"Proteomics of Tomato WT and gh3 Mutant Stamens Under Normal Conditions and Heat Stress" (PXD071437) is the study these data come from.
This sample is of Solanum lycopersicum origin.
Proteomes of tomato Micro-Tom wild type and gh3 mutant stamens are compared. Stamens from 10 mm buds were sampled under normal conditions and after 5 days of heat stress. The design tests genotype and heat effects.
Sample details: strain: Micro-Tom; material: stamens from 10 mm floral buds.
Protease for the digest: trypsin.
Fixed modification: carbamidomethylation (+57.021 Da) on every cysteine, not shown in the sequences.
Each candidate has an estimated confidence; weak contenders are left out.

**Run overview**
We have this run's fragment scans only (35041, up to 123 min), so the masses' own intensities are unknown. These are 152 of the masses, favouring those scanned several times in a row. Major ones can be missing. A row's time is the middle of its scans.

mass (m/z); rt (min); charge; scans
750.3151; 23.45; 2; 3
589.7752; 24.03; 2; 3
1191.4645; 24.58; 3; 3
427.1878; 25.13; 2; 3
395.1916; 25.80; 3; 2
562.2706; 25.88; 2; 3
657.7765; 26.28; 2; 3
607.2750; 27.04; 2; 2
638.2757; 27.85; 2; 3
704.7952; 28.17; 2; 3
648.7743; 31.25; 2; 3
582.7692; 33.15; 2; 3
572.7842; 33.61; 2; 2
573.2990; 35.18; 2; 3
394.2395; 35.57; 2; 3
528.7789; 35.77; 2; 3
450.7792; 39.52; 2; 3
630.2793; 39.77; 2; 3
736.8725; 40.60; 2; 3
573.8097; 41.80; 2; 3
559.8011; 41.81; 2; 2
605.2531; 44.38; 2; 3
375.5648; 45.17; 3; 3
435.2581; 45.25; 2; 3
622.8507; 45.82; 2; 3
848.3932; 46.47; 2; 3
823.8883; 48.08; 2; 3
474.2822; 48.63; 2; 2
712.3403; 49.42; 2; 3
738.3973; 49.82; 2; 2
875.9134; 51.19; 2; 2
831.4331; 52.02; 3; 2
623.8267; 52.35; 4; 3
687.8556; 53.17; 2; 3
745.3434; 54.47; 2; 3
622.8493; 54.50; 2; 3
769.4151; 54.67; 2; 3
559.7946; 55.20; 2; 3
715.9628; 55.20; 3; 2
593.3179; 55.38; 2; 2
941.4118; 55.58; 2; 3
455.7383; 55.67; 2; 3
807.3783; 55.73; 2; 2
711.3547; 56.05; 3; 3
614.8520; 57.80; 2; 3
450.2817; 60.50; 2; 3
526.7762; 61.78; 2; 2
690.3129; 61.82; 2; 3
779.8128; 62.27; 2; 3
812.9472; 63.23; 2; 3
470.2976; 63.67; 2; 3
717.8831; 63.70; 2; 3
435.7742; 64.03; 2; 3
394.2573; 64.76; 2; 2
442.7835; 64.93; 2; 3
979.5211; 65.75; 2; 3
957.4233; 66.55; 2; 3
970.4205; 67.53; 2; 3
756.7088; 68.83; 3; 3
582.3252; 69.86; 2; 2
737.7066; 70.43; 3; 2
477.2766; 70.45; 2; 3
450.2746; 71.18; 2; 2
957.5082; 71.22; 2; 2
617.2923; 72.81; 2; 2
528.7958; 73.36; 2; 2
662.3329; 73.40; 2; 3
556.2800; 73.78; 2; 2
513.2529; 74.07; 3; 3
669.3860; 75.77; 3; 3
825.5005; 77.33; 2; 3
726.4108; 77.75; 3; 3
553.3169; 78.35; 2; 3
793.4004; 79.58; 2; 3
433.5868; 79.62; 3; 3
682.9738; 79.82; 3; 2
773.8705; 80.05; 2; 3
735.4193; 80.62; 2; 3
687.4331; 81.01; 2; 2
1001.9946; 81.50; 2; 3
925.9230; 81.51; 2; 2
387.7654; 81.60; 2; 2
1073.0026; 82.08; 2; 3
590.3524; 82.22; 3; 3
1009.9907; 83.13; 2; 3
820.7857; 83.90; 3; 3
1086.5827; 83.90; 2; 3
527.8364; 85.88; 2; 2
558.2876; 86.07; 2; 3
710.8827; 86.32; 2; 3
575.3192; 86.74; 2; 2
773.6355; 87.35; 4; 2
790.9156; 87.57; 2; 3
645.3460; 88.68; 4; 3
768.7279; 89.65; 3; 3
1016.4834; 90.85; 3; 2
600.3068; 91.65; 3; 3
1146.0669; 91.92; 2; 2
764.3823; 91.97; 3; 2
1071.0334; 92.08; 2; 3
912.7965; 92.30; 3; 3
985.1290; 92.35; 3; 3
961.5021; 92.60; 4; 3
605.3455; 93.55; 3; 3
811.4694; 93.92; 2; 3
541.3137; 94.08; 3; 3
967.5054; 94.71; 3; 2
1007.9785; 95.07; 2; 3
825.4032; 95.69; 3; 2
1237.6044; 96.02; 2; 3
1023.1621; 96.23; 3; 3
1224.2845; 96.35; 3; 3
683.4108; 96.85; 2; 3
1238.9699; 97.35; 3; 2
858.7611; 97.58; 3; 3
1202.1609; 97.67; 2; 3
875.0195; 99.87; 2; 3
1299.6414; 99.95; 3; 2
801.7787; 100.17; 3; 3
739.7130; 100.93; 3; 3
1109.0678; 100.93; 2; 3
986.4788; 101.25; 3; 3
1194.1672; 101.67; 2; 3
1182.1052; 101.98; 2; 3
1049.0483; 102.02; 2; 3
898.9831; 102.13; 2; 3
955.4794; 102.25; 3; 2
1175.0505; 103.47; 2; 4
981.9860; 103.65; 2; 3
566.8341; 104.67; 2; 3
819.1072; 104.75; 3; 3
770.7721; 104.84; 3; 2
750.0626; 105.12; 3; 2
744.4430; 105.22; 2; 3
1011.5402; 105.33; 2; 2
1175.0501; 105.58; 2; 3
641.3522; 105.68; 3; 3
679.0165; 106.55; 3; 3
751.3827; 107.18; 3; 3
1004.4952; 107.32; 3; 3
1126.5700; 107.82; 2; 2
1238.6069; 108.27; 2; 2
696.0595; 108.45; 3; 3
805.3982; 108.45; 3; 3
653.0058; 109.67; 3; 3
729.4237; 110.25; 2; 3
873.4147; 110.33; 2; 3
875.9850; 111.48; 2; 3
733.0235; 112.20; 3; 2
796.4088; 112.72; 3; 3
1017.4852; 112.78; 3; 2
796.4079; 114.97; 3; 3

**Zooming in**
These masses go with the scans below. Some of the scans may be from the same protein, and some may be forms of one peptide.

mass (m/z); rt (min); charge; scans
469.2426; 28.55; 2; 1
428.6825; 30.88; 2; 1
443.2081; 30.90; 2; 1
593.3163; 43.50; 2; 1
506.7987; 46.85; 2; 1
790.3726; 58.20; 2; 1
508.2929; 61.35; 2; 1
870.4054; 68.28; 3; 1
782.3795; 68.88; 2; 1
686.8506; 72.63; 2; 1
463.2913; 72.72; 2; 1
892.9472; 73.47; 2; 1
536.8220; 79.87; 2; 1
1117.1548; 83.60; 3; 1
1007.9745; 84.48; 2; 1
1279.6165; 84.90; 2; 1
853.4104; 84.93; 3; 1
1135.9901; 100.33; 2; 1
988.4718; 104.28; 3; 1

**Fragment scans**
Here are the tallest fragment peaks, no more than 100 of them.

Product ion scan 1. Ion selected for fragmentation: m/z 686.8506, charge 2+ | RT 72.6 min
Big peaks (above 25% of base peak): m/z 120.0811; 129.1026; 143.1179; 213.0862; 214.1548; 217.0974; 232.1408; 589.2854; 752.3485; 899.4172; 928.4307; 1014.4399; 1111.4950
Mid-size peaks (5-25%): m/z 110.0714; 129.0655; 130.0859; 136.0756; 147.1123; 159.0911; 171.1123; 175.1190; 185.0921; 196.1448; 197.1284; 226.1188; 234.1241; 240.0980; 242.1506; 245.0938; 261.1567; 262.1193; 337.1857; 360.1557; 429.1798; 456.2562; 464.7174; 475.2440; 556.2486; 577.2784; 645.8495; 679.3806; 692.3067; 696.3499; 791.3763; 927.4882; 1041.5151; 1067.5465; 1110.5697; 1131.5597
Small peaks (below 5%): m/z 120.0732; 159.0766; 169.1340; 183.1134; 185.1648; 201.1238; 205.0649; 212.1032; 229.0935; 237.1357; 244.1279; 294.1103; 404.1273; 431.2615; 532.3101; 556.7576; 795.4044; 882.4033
Best hit: QIGM[Oxidation]FTFTGLNK, 99%
Ions assigned: 120.0811 is immonium F | 129.1026 is y1-H2O | 130.0859 is y1-NH3 | 147.1123 is y1 | 214.1548 is a2 | 242.1506 is b2 | 244.1279 is y2-NH3 | 261.1567 is y2 | 429.1798 is b4-NH3 | 431.2615 is y4 | 532.3101 is y5 | 679.3806 is y6 | 927.4882 is y8 | 1131.5597 is y10
Probable co-eluting peptide: AVEQAGCDWIHVDVMDGR (3+, m/z 686.64): 171.1123 is b2 | 175.1190 is y1 | 232.1408 is y2 | 577.2784 is y5 | 692.3067 is y6 | 791.3763 is y7 | 928.4307 is y8 | 1041.5151 is y9

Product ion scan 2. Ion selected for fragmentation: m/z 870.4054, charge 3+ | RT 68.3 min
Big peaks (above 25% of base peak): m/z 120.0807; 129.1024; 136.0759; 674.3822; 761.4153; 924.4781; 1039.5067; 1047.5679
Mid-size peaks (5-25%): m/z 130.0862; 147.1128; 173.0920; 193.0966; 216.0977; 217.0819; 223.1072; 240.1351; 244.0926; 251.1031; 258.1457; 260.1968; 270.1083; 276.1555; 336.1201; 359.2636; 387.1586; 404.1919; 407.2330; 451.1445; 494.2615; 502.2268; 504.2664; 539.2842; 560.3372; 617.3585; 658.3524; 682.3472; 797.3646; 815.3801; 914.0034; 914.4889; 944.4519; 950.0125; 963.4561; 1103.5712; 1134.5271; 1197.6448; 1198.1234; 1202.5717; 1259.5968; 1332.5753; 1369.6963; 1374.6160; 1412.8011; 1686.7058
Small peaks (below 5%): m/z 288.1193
Best hit: EKEGLEEFTATDGYDYSGGSNVLK, 99%
Ions assigned: 120.0807 is immonium F | 129.1024 is y1-H2O | 130.0862 is y1-NH3 | 136.0759 is immonium Y | 147.1128 is y1 | 173.0920 is internal-TA | 217.0819 is internal-TD | 223.1072 is internal-YS-CO | 240.1351 is b2-H2O | 251.1031 is internal-YS | 258.1457 is b2 | 260.1968 is y2 | 270.1083 is internal-ATD-H2O | 288.1193 is internal-ATD | 336.1201 is internal-DGY | 359.2636 is y3 | 451.1445 is internal-DGYD | 539.2842 is b5-H2O | 560.3372 is y5 | 617.3585 is y6 | 674.3822 is y7 | 761.4153 is y8 | 797.3646 is b7-H2O | 815.3801 is b7 | 924.4781 is y9 | 944.4519 is b8-H2O | 1039.5067 is y10 | 1134.5271 is b10 | 1202.5717 is y11 | 1259.5968 is y12 | 1332.5753 is b12-H2O | 1374.6160 is y13

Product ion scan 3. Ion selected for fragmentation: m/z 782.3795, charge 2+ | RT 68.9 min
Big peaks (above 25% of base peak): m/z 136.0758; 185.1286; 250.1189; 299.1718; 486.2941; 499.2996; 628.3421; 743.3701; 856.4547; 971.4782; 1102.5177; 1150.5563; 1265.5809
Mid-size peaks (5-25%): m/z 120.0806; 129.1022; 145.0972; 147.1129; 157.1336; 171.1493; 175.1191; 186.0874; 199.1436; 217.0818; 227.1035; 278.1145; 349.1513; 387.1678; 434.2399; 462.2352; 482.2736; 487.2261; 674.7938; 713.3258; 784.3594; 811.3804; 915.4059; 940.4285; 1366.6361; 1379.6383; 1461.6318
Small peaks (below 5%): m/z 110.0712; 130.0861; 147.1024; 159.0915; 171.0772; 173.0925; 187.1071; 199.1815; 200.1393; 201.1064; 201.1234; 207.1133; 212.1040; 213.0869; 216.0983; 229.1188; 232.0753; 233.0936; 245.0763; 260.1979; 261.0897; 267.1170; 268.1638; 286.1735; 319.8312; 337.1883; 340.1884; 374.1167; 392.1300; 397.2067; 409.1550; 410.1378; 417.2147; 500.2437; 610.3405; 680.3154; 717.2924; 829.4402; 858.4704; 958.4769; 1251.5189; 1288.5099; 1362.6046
Best hit: LANYMDLDEPNLR, 99%
Ions assigned: 136.0758 is immonium Y | 157.1336 is a2 | 175.1191 is y1 | 185.1286 is b2 | 186.0874 is internal-AN | 201.1234 is internal-DL-CO | 212.1040 is internal-PN | 217.0818 is internal-DE-CO | 227.1035 is internal-EP | 229.1188 is internal-DL | 245.0763 is internal-DE | 250.1189 is internal-NY-CO | 278.1145 is internal-NY | 299.1718 is b3 | 349.1513 is internal-ANY | 409.1550 is internal-NYM | 410.1378 is internal-YMD | 434.2399 is a4 | 462.2352 is b4 | 482.2736 is y4-NH3 | 499.2996 is y4 | 628.3421 is y5 | 743.3701 is y6 | 856.4547 is y7 | 971.4782 is y8 | 1102.5177 is y9 | 1265.5809 is y10 | 1362.6046 is y11-NH3 | 1379.6383 is y11

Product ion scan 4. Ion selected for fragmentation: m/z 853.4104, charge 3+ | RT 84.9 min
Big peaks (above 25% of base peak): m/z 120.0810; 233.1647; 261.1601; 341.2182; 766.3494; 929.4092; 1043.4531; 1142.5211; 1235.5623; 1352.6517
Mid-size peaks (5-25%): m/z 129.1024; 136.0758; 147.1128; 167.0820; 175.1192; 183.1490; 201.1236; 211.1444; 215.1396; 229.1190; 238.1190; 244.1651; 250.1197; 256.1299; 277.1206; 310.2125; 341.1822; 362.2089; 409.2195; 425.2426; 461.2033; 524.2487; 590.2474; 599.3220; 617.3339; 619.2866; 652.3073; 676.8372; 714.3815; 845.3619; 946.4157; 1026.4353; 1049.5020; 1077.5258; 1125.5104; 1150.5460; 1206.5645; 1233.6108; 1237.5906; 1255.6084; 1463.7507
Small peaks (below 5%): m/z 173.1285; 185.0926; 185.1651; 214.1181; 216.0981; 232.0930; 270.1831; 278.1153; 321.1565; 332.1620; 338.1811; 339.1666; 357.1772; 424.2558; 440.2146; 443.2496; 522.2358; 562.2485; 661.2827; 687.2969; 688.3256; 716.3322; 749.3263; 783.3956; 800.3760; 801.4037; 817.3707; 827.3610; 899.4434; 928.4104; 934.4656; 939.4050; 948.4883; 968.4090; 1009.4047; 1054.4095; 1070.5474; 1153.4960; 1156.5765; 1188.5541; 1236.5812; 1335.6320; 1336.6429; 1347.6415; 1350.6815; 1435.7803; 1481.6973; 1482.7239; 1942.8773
Best hit: FITPSAPSFEEPLVNYNQDAYR, 99%
Ions assigned: 120.0810 is immonium F | 136.0758 is immonium Y | 167.0820 is internal-PS-H2O | 175.1192 is y1 | 183.1490 is internal-PL-CO | 185.0926 is internal-PS | 211.1444 is internal-PL | 214.1181 is internal-VN | 215.1396 is internal-IT | 233.1647 is a2 | 238.1190 is internal-PSA-H2O | 250.1197 is internal-NY-CO | 256.1299 is internal-PSA | 261.1601 is b2 | 277.1206 is internal-FE | 278.1153 is internal-NY | 310.2125 is internal-PLV | 321.1565 is y2-NH3 | 332.1620 is internal-PSF | 338.1811 is y2 | 357.1772 is internal-TPSA | 362.2089 is b3 | 409.2195 is y3 | 424.2558 is internal-PLVN | 440.2146 is internal-PSAPS | 461.2033 is internal-PSFE | 522.2358 is y8 2+ | 524.2487 is y4 | 590.2474 is internal-PSFEE | 599.3220 is b6-H2O | 617.3339 is b6 | 652.3073 is y5 | 676.8372 is y11 2+ | 687.2969 is internal-PSFEEP | 714.3815 is b7 | 749.3263 is y6-NH3 | 766.3494 is y6 | 783.3956 is b8-H2O | 801.4037 is b8 | 929.4092 is y7 | 948.4883 is b9 | 1026.4353 is y8-NH3 | 1043.4531 is y8 | 1077.5258 is b10 | 1125.5104 is y9-NH3 | 1142.5211 is y9 | 1188.5541 is b11-H2O | 1206.5645 is b11 | 1237.5906 is y10-H2O | 1255.6084 is y10 | 1335.6320 is y11-NH3 | 1336.6429 is y11-NH3 M+1 | 1352.6517 is y11 | 1481.6973 is y12

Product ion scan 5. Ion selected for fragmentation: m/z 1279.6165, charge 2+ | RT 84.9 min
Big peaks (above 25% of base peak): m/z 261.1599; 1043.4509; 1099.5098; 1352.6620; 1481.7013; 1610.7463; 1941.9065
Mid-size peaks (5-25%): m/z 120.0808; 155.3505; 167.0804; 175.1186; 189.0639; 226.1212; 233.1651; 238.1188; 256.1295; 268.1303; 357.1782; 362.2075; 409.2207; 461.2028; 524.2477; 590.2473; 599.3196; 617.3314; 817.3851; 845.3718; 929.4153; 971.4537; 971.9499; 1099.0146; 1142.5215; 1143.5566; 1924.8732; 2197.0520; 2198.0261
Same neutral mass as scan 4, in a different charge state and at about the same time. The peaks in common include that scan's y1, y3, y4, y7, y8, y9, y11 and y12.
Best hit: FITPSAPSFEEPLVNYNQDAYR, 99%
Ions assigned: 120.0808 is immonium F | 175.1186 is y1 | 233.1651 is a2 | 238.1188 is internal-PSA-H2O | 256.1295 is internal-PSA | 261.1599 is b2 | 357.1782 is internal-TPSA | 362.2075 is b3 | 409.2207 is y3 | 461.2028 is internal-PSFE | 524.2477 is y4 | 590.2473 is internal-PSFEE | 599.3196 is b6-H2O | 617.3314 is b6 | 929.4153 is y7 | 971.4537 is y16 2+ | 971.9499 is y16 2+ M+1 | 1043.4509 is y8 | 1099.0146 is y19 2+ | 1099.5098 is y19 2+ M+1 | 1142.5215 is y9 | 1352.6620 is y11 | 1481.7013 is y12 | 1610.7463 is y13 | 1924.8732 is y16-NH3 | 1941.9065 is y16

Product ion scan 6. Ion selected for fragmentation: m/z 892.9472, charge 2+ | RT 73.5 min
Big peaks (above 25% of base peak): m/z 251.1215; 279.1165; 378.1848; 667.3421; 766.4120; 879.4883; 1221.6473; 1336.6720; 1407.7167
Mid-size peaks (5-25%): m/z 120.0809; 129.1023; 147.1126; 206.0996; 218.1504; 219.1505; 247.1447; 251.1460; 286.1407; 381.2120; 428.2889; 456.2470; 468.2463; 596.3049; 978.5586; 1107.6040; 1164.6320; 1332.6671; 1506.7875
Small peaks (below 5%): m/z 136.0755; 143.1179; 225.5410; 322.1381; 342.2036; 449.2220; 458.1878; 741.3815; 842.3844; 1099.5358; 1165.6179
Best hit: MFVADGGEVLVAQSYAK, 99%
Ions assigned: 120.0809 is immonium F | 129.1023 is y1-H2O | 136.0755 is immonium Y | 147.1126 is y1 | 218.1504 is y2 | 219.1505 is internal-FV-CO | 247.1447 is internal-FV | 251.1215 is a2 | 279.1165 is b2 | 286.1407 is internal-VAD | 322.1381 is internal-SYA | 342.2036 is internal-EVL | 378.1848 is b3 | 381.2120 is y3 | 449.2220 is b4 | 468.2463 is y4 | 596.3049 is y5 | 667.3421 is y6 | 766.4120 is y7 | 879.4883 is y8 | 978.5586 is y9 | 1107.6040 is y10 | 1164.6320 is y11 | 1221.6473 is y12 | 1336.6720 is y13 | 1407.7167 is y14 | 1506.7875 is y15

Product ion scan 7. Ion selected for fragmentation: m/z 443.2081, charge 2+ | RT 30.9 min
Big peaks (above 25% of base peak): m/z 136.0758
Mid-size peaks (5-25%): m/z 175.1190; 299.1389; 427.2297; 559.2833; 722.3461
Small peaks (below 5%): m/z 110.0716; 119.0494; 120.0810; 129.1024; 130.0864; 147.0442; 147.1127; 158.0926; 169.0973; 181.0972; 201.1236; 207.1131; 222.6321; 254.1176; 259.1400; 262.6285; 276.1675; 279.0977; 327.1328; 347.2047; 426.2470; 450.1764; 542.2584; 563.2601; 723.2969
Best hit: YYDPATR, 99%
Ions assigned: 136.0758 is immonium Y | 158.0926 is y1-NH3 | 169.0973 is internal-PA | 175.1190 is y1 | 222.6321 is y4 2+ | 259.1400 is y2-NH3 | 276.1675 is y2 | 279.0977 is internal-YD | 299.1389 is a2 | 327.1328 is b2 | 347.2047 is y3 | 426.2470 is y4-H2O | 427.2297 is y4-NH3 | 542.2584 is y5-NH3 | 559.2833 is y5 | 722.3461 is y6

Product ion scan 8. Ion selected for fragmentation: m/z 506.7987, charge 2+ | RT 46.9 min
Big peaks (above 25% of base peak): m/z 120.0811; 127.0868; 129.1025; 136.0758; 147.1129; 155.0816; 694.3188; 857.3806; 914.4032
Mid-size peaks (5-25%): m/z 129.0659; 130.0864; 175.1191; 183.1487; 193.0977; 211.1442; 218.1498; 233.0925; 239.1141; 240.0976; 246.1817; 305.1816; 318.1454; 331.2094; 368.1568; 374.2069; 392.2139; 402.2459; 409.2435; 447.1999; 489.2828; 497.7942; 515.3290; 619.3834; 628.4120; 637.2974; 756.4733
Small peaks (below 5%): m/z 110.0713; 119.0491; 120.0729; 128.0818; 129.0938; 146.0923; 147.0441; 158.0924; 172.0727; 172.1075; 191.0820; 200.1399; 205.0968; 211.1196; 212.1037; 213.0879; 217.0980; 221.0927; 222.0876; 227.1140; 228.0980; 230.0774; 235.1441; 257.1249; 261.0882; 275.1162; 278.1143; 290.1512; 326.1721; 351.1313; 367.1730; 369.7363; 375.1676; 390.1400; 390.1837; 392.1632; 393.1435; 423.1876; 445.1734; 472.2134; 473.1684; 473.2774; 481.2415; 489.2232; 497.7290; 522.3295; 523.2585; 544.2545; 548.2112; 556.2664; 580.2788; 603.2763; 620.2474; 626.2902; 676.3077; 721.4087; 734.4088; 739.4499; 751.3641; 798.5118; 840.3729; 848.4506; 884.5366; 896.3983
Best hit: QQQLLAGVR, 99%
Ions assigned: 158.0924 is y1-NH3 | 175.1191 is y1 | 239.1141 is b2-H2O | 240.0976 is b2-NH3 | 257.1249 is b2 | 331.2094 is y3 | 367.1730 is b3-H2O | 368.1568 is b3-NH3 | 402.2459 is y4 | 481.2415 is b4-NH3 | 497.7942 is precursor-H2O 2+ | 515.3290 is y5 | 628.4120 is y6 | 739.4499 is y7-NH3 | 756.4733 is y7 | 884.5366 is y8

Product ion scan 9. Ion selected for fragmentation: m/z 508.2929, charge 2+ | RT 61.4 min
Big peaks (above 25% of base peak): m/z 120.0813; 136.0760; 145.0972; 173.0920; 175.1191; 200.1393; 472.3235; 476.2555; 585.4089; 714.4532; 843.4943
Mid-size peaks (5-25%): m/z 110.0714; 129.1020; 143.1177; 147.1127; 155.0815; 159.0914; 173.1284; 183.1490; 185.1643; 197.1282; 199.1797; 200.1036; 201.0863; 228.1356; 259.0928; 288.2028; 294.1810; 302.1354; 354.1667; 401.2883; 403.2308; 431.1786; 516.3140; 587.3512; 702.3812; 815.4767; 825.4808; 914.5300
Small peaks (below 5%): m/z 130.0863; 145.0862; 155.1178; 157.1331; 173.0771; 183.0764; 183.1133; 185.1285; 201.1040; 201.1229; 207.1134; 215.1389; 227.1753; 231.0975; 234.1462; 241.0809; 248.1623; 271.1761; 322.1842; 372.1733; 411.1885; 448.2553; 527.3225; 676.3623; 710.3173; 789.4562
Best hit: TAEEIALLR, 99%
Ions assigned: 145.0972 is a2 | 155.0815 is b2-H2O | 157.1331 is internal-IA-CO | 173.0920 is b2 | 175.1191 is y1 | 183.0764 is internal-AE-H2O | 185.1285 is internal-IA | 199.1797 is internal-LL-CO | 201.0863 is internal-AE | 227.1753 is internal-LL | 231.0975 is internal-EE-CO | 241.0809 is internal-EE-H2O | 259.0928 is internal-EE | 271.1761 is y2-NH3 | 288.2028 is y2 | 302.1354 is b3 | 401.2883 is y3 | 431.1786 is b4 | 472.3235 is y4 | 585.4089 is y5 | 714.4532 is y6 | 825.4808 is y7-H2O | 843.4943 is y7 | 914.5300 is y8

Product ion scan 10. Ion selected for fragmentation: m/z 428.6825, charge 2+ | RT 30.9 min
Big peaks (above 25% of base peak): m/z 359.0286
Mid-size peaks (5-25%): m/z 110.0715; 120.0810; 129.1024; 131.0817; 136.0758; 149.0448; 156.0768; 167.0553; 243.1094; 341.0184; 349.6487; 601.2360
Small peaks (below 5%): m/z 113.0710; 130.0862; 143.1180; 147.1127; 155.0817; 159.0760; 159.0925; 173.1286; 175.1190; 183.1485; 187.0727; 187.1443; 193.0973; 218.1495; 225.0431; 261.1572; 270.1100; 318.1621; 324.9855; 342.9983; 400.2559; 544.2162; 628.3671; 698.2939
Best hit: GTPGDWSH, 98%
Ions assigned: 110.0715 is immonium H | 131.0817 is a2 | 156.0768 is y1 | 159.0760 is b2 | 159.0925 is immonium W | 243.1094 is y2 | 270.1100 is internal-PGD | 349.6487 is y6 2+ | 544.2162 is y4 | 601.2360 is y5 | 698.2939 is y6

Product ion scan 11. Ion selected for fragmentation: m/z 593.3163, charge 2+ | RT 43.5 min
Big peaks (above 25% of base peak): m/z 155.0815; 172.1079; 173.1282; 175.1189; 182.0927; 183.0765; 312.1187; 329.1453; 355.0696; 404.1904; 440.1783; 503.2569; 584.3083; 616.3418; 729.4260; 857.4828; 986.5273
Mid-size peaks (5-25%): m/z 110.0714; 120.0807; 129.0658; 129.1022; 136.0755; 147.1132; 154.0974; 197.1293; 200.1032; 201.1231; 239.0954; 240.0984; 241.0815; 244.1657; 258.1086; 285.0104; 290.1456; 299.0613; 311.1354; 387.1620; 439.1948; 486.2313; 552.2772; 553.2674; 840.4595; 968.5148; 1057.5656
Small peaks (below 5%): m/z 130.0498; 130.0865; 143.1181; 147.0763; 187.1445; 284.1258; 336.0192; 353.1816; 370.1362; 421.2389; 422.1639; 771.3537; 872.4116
Best hit: QAEQLLVNDR, 99%
Ions assigned: 172.1079 is a2 | 175.1189 is y1 | 182.0927 is b2-H2O | 183.0765 is b2-NH3 | 200.1032 is b2 | 240.0984 is internal-EQ-H2O | 258.1086 is internal-EQ | 290.1456 is y2 | 311.1354 is b3-H2O | 312.1187 is b3-NH3 | 329.1453 is b3 | 387.1620 is y3-NH3 | 404.1904 is y3 | 439.1948 is b4-H2O | 440.1783 is b4-NH3 | 486.2313 is y4-NH3 | 503.2569 is y4 | 552.2772 is b5-H2O | 553.2674 is b5-NH3 | 584.3083 is precursor-H2O 2+ | 616.3418 is y5 | 729.4260 is y6 | 840.4595 is y7-NH3 | 857.4828 is y7 | 968.5148 is y8-H2O | 986.5273 is y8 | 1057.5656 is y9

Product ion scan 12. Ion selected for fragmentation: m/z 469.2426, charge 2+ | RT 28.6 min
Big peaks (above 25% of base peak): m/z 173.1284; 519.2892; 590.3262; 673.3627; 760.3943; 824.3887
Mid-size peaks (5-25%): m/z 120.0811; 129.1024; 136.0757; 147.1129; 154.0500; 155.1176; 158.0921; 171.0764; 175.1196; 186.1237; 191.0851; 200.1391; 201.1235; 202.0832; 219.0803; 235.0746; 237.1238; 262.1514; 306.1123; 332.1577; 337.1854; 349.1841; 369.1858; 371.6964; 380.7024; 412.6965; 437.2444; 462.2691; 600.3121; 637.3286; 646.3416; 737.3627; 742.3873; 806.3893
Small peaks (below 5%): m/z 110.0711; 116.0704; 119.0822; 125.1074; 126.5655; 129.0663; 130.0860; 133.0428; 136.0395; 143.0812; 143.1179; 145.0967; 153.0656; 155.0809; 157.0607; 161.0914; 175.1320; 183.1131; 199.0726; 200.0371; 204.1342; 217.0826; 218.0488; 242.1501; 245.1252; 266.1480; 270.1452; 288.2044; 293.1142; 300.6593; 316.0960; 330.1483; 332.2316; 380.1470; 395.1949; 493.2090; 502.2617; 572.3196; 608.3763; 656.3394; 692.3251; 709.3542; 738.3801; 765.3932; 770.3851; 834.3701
Best hit: ISM[Oxidation]AGLSSR, 99%
Ions assigned: 129.0663 is internal-AG | 158.0921 is y1-NH3 | 173.1284 is a2 | 175.1196 is y1 | 183.1131 is b2-H2O | 191.0851 is internal-M[Oxidation]A-CO | 201.1235 is b2 | 219.0803 is internal-M[Oxidation]A | 235.0746 is internal-SM[Oxidation] | 242.1501 is internal-AGL | 245.1252 is y2-NH3 | 262.1514 is y2 | 306.1123 is internal-SM[Oxidation]A | 330.1483 is b3-H2O | 332.1577 is y3-NH3 | 337.1854 is y7-CH4SO 2+ | 349.1841 is y3 | 369.1858 is y7 2+ | 380.7024 is y8-CH4SO 2+ | 412.6965 is y8 2+ | 437.2444 is precursor-CH4SO 2+ | 462.2691 is y4 | 502.2617 is y5-NH3 | 519.2892 is y5 | 572.3196 is y6-H2O | 590.3262 is y6 | 673.3627 is y7-CH4SO | 737.3627 is y7 | 760.3943 is y8-CH4SO | 806.3893 is y8-H2O | 824.3887 is y8

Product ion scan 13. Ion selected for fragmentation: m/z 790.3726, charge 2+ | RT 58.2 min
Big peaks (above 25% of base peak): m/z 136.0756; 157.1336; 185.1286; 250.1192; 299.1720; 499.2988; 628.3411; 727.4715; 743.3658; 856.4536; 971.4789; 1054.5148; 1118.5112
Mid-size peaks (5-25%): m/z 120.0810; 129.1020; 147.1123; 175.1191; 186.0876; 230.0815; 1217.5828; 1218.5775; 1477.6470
Against scan 3, the neutral mass is about 15.99 Da heavier. Shared peaks include scan 3's b2, b3, y1, y4, y5, y6, y7 and y8. Moved by the same mass: scan 3's y9 to 1118.5112.
Best hit: LANYM[Oxidation]DLDEPNLR, 99%
Ions assigned: 136.0756 is immonium Y | 157.1336 is a2 | 175.1191 is y1 | 185.1286 is b2 | 186.0876 is internal-AN | 299.1720 is b3 | 499.2988 is y4 | 628.3411 is y5 | 743.3658 is y6 | 856.4536 is y7 | 971.4789 is y8 | 1054.5148 is y9-CH4SO | 1118.5112 is y9 | 1217.5828 is y10-CH4SO | 1218.5775 is y10-CH4SO M+1

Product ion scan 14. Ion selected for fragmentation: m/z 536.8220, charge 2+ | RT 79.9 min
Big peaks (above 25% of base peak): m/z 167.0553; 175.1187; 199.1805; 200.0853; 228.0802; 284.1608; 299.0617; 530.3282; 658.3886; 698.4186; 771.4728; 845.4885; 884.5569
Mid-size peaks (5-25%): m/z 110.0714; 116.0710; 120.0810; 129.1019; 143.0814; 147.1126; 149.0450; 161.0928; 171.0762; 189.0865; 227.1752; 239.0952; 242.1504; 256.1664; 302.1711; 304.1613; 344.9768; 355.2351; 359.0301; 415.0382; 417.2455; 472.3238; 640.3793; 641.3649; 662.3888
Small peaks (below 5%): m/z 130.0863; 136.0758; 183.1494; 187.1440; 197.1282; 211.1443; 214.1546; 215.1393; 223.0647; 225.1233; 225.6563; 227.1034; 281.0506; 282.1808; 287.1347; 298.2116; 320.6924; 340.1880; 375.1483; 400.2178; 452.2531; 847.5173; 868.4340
Best hit: STIIQILER, 99%
Ions assigned: 161.0928 is a2 | 171.0762 is b2-H2O | 175.1187 is y1 | 189.0865 is b2 | 284.1608 is b3-H2O | 287.1347 is y2-NH3 | 302.1711 is b3 | 304.1613 is y2 | 320.6924 is y5-H2O 2+ | 355.2351 is internal-IIQ | 400.2178 is y3-NH3 | 417.2455 is y3 | 530.3282 is y4 | 640.3793 is y5-H2O | 641.3649 is y5-NH3 | 658.3886 is y5 | 771.4728 is y6 | 884.5569 is y7

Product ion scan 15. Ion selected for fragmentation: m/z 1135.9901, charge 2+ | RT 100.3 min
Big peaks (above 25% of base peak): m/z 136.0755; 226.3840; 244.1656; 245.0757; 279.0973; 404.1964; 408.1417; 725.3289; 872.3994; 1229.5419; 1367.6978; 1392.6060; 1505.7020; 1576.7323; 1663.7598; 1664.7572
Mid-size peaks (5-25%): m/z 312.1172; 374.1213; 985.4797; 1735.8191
Best hit: YDEEASALYDELFSYACPK, 99%
Ions assigned: 136.0755 is immonium Y | 244.1656 is y2 | 245.0757 is internal-DE | 279.0973 is b2 | 374.1213 is internal-DEE | 404.1964 is y3 | 408.1417 is b3 | 725.3289 is y6 | 872.3994 is y7 | 985.4797 is y8 | 1229.5419 is y10 | 1392.6060 is y11 | 1505.7020 is y12 | 1576.7323 is y13 | 1663.7598 is y14

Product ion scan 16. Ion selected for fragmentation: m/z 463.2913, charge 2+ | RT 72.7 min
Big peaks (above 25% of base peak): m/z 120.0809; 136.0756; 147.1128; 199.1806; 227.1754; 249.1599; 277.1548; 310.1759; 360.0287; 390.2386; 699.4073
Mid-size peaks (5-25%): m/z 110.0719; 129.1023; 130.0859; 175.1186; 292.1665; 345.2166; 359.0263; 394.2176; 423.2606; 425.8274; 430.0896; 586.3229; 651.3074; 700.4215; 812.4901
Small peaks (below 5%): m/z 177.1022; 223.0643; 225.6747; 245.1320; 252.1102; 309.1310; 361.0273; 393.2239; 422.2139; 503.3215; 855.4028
Best hit: ILLYIYK, 98%
Ions assigned: 129.1023 is y1-H2O | 130.0859 is y1-NH3 | 136.0756 is immonium Y | 147.1128 is y1 | 199.1806 is a2 | 227.1754 is b2 | 249.1599 is internal-LY-CO | 277.1548 is internal-LY | 292.1665 is y2-H2O | 310.1759 is y2 | 390.2386 is internal-LLY | 423.2606 is y3 | 503.3215 is b4 | 586.3229 is y4 | 699.4073 is y5 | 812.4901 is y6

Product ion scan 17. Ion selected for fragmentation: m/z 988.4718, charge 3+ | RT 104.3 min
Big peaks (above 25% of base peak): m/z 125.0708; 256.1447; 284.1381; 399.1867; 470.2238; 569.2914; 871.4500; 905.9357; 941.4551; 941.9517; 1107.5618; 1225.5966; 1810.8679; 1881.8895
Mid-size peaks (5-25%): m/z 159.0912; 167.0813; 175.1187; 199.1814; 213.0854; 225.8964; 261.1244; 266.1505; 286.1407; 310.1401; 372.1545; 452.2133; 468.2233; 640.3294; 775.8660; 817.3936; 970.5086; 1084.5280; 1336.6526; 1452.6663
Best hit: ETPWPSVDAVAPYVDNDHVFCLLYR, 90%
Ions assigned: 159.0912 is immonium W | 175.1187 is y1 | 213.0854 is b2-H2O | 256.1447 is internal-PW-CO | 261.1244 is internal-PY | 284.1381 is internal-PW | 286.1407 is internal-VDA | 310.1401 is b3-H2O | 399.1867 is internal-PSVD | 468.2233 is internal-PWPS | 470.2238 is internal-PSVDA | 569.2914 is internal-PSVDAV | 775.8660 is y12 2+ | 871.4500 is y6 | 905.9357 is y14 2+ | 941.4551 is y15 2+ | 941.9517 is y15 2+ M+1 | 970.5086 is y7 | 1107.5618 is y8 | 1225.5966 is y21 2+ | 1336.6526 is y10 | 1810.8679 is y14 | 1881.8895 is y15

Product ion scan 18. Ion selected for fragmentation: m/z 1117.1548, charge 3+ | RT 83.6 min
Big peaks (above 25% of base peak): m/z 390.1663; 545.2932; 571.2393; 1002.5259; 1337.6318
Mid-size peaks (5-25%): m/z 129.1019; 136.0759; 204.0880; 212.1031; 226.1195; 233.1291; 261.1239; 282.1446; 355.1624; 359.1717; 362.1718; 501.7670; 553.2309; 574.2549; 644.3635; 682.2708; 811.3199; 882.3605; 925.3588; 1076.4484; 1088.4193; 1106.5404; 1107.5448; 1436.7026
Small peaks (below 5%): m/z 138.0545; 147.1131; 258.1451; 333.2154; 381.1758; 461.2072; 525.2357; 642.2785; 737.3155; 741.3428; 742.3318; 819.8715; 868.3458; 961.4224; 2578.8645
Best hit: [Acetyl]-AAPYEYEEGGYPQETDAVGYDPNFVPDSVK, 90%
Ions assigned: 129.1019 is y1-H2O | 136.0759 is immonium Y | 147.1131 is y1 | 212.1031 is internal-PN | 226.1195 is internal-PQ | 233.1291 is internal-PY-CO | 261.1239 is internal-PY | 282.1446 is b3 | 333.2154 is y3 | 355.1624 is internal-PQE | 359.1717 is internal-PNF | 390.1663 is internal-PYE | 461.2072 is internal-APYE | 501.7670 is y9 2+ | 545.2932 is y5 | 553.2309 is internal-PYEY | 571.2393 is internal-PQETD | 574.2549 is b5 | 642.2785 is internal-PQETDA | 644.3635 is y6 | 682.2708 is internal-PYEYE | 737.3155 is b6 | 811.3199 is internal-PYEYEE | 1002.5259 is y9 | 1337.6318 is y12 | 1436.7026 is y13

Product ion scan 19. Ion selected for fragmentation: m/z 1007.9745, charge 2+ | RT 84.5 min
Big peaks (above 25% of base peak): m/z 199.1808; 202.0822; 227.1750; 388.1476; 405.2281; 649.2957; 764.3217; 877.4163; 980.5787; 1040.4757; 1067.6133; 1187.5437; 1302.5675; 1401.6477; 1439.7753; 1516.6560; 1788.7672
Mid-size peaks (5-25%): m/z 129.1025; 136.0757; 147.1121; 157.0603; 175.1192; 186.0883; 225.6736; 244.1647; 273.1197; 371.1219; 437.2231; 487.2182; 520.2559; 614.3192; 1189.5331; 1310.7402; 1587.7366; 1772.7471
Best hit: IISNADVDFYIDEDMVR, 99%
Ions assigned: 136.0757 is immonium Y | 175.1192 is y1 | 186.0883 is internal-NA | 199.1808 is a2 | 202.0822 is internal-SN | 227.1750 is b2 | 273.1197 is internal-SNA | 388.1476 is internal-SNAD | 405.2281 is y3 | 520.2559 is y4 | 614.3192 is b6 | 649.2957 is y5 | 764.3217 is y6 | 877.4163 is y7 | 1040.4757 is y8 | 1187.5437 is y9 | 1302.5675 is y10 | 1401.6477 is y11 | 1516.6560 is y12 | 1788.7672 is y15

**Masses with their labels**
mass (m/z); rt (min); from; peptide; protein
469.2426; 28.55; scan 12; ISM[Oxidation]AGLSSR; Eukaryotic translation initiation factor 3 subunit L (A0A3Q7IL38)
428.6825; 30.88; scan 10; GTPGDWSH; Eukaryotic translation initiation factor 3 subunit L (A0A3Q7IL38)
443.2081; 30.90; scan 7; YYDPATR; Eukaryotic translation initiation factor 3 subunit L (A0A3Q7IL38)
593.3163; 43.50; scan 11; QAEQLLVNDR; Eukaryotic translation initiation factor 3 subunit L (A0A3Q7IL38)
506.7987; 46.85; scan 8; QQQLLAGVR; Eukaryotic translation initiation factor 3 subunit L (A0A3Q7IL38)
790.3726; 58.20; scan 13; LANYM[Oxidation]DLDEPNLR; Eukaryotic translation initiation factor 3 subunit L (A0A3Q7IL38)
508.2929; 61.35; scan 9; TAEEIALLR; Eukaryotic translation initiation factor 3 subunit L (A0A3Q7IL38)
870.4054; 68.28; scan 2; EKEGLEEFTATDGYDYSGGSNVLK; Eukaryotic translation initiation factor 3 subunit L (A0A3Q7IL38)
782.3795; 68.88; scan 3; LANYMDLDEPNLR; Eukaryotic translation initiation factor 3 subunit L (A0A3Q7IL38)
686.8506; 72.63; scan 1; QIGM[Oxidation]FTFTGLNK; Eukaryotic translation initiation factor 3 subunit L (A0A3Q7IL38)
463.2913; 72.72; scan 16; ILLYIYK; Eukaryotic translation initiation factor 3 subunit L (A0A3Q7IL38)
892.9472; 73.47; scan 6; MFVADGGEVLVAQSYAK; Eukaryotic translation initiation factor 3 subunit L (A0A3Q7IL38)
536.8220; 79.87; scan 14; STIIQILER; Eukaryotic translation initiation factor 3 subunit L (A0A3Q7IL38)
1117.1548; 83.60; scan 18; [Acetyl]-AAPYEYEEGGYPQETDAVGYDPNFVPDSVK; Eukaryotic translation initiation factor 3 subunit L (A0A3Q7IL38)
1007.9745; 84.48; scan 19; IISNADVDFYIDEDMVR; Eukaryotic translation initiation factor 3 subunit L (A0A3Q7IL38)
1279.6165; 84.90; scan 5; FITPSAPSFEEPLVNYNQDAYR; Eukaryotic translation initiation factor 3 subunit L (A0A3Q7IL38)
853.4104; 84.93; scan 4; FITPSAPSFEEPLVNYNQDAYR; Eukaryotic translation initiation factor 3 subunit L (A0A3Q7IL38)
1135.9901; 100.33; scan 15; YDEEASALYDELFSYACPK; Eukaryotic translation initiation factor 3 subunit L (A0A3Q7IL38)
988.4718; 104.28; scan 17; ETPWPSVDAVAPYVDNDHVFCLLYR; Eukaryotic translation initiation factor 3 subunit L (A0A3Q7IL38)

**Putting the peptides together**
- Scans 1, 2, 3, 4, 5, 6, 7, 8, 9, 10, 11, 12, 13, 14, 15, 16, 17, 18 and 19: 17 peptides of Eukaryotic translation initiation factor 3 subunit L (A0A3Q7IL38). These scans cover residues 2-31, 67-91, 162-170, 192-224, 296-302, 362-402, 414-422, 436-448, 467-483, 645-654, 744-750, 826-842, 929-936, 940-951 and 971-979 of its 996 residues.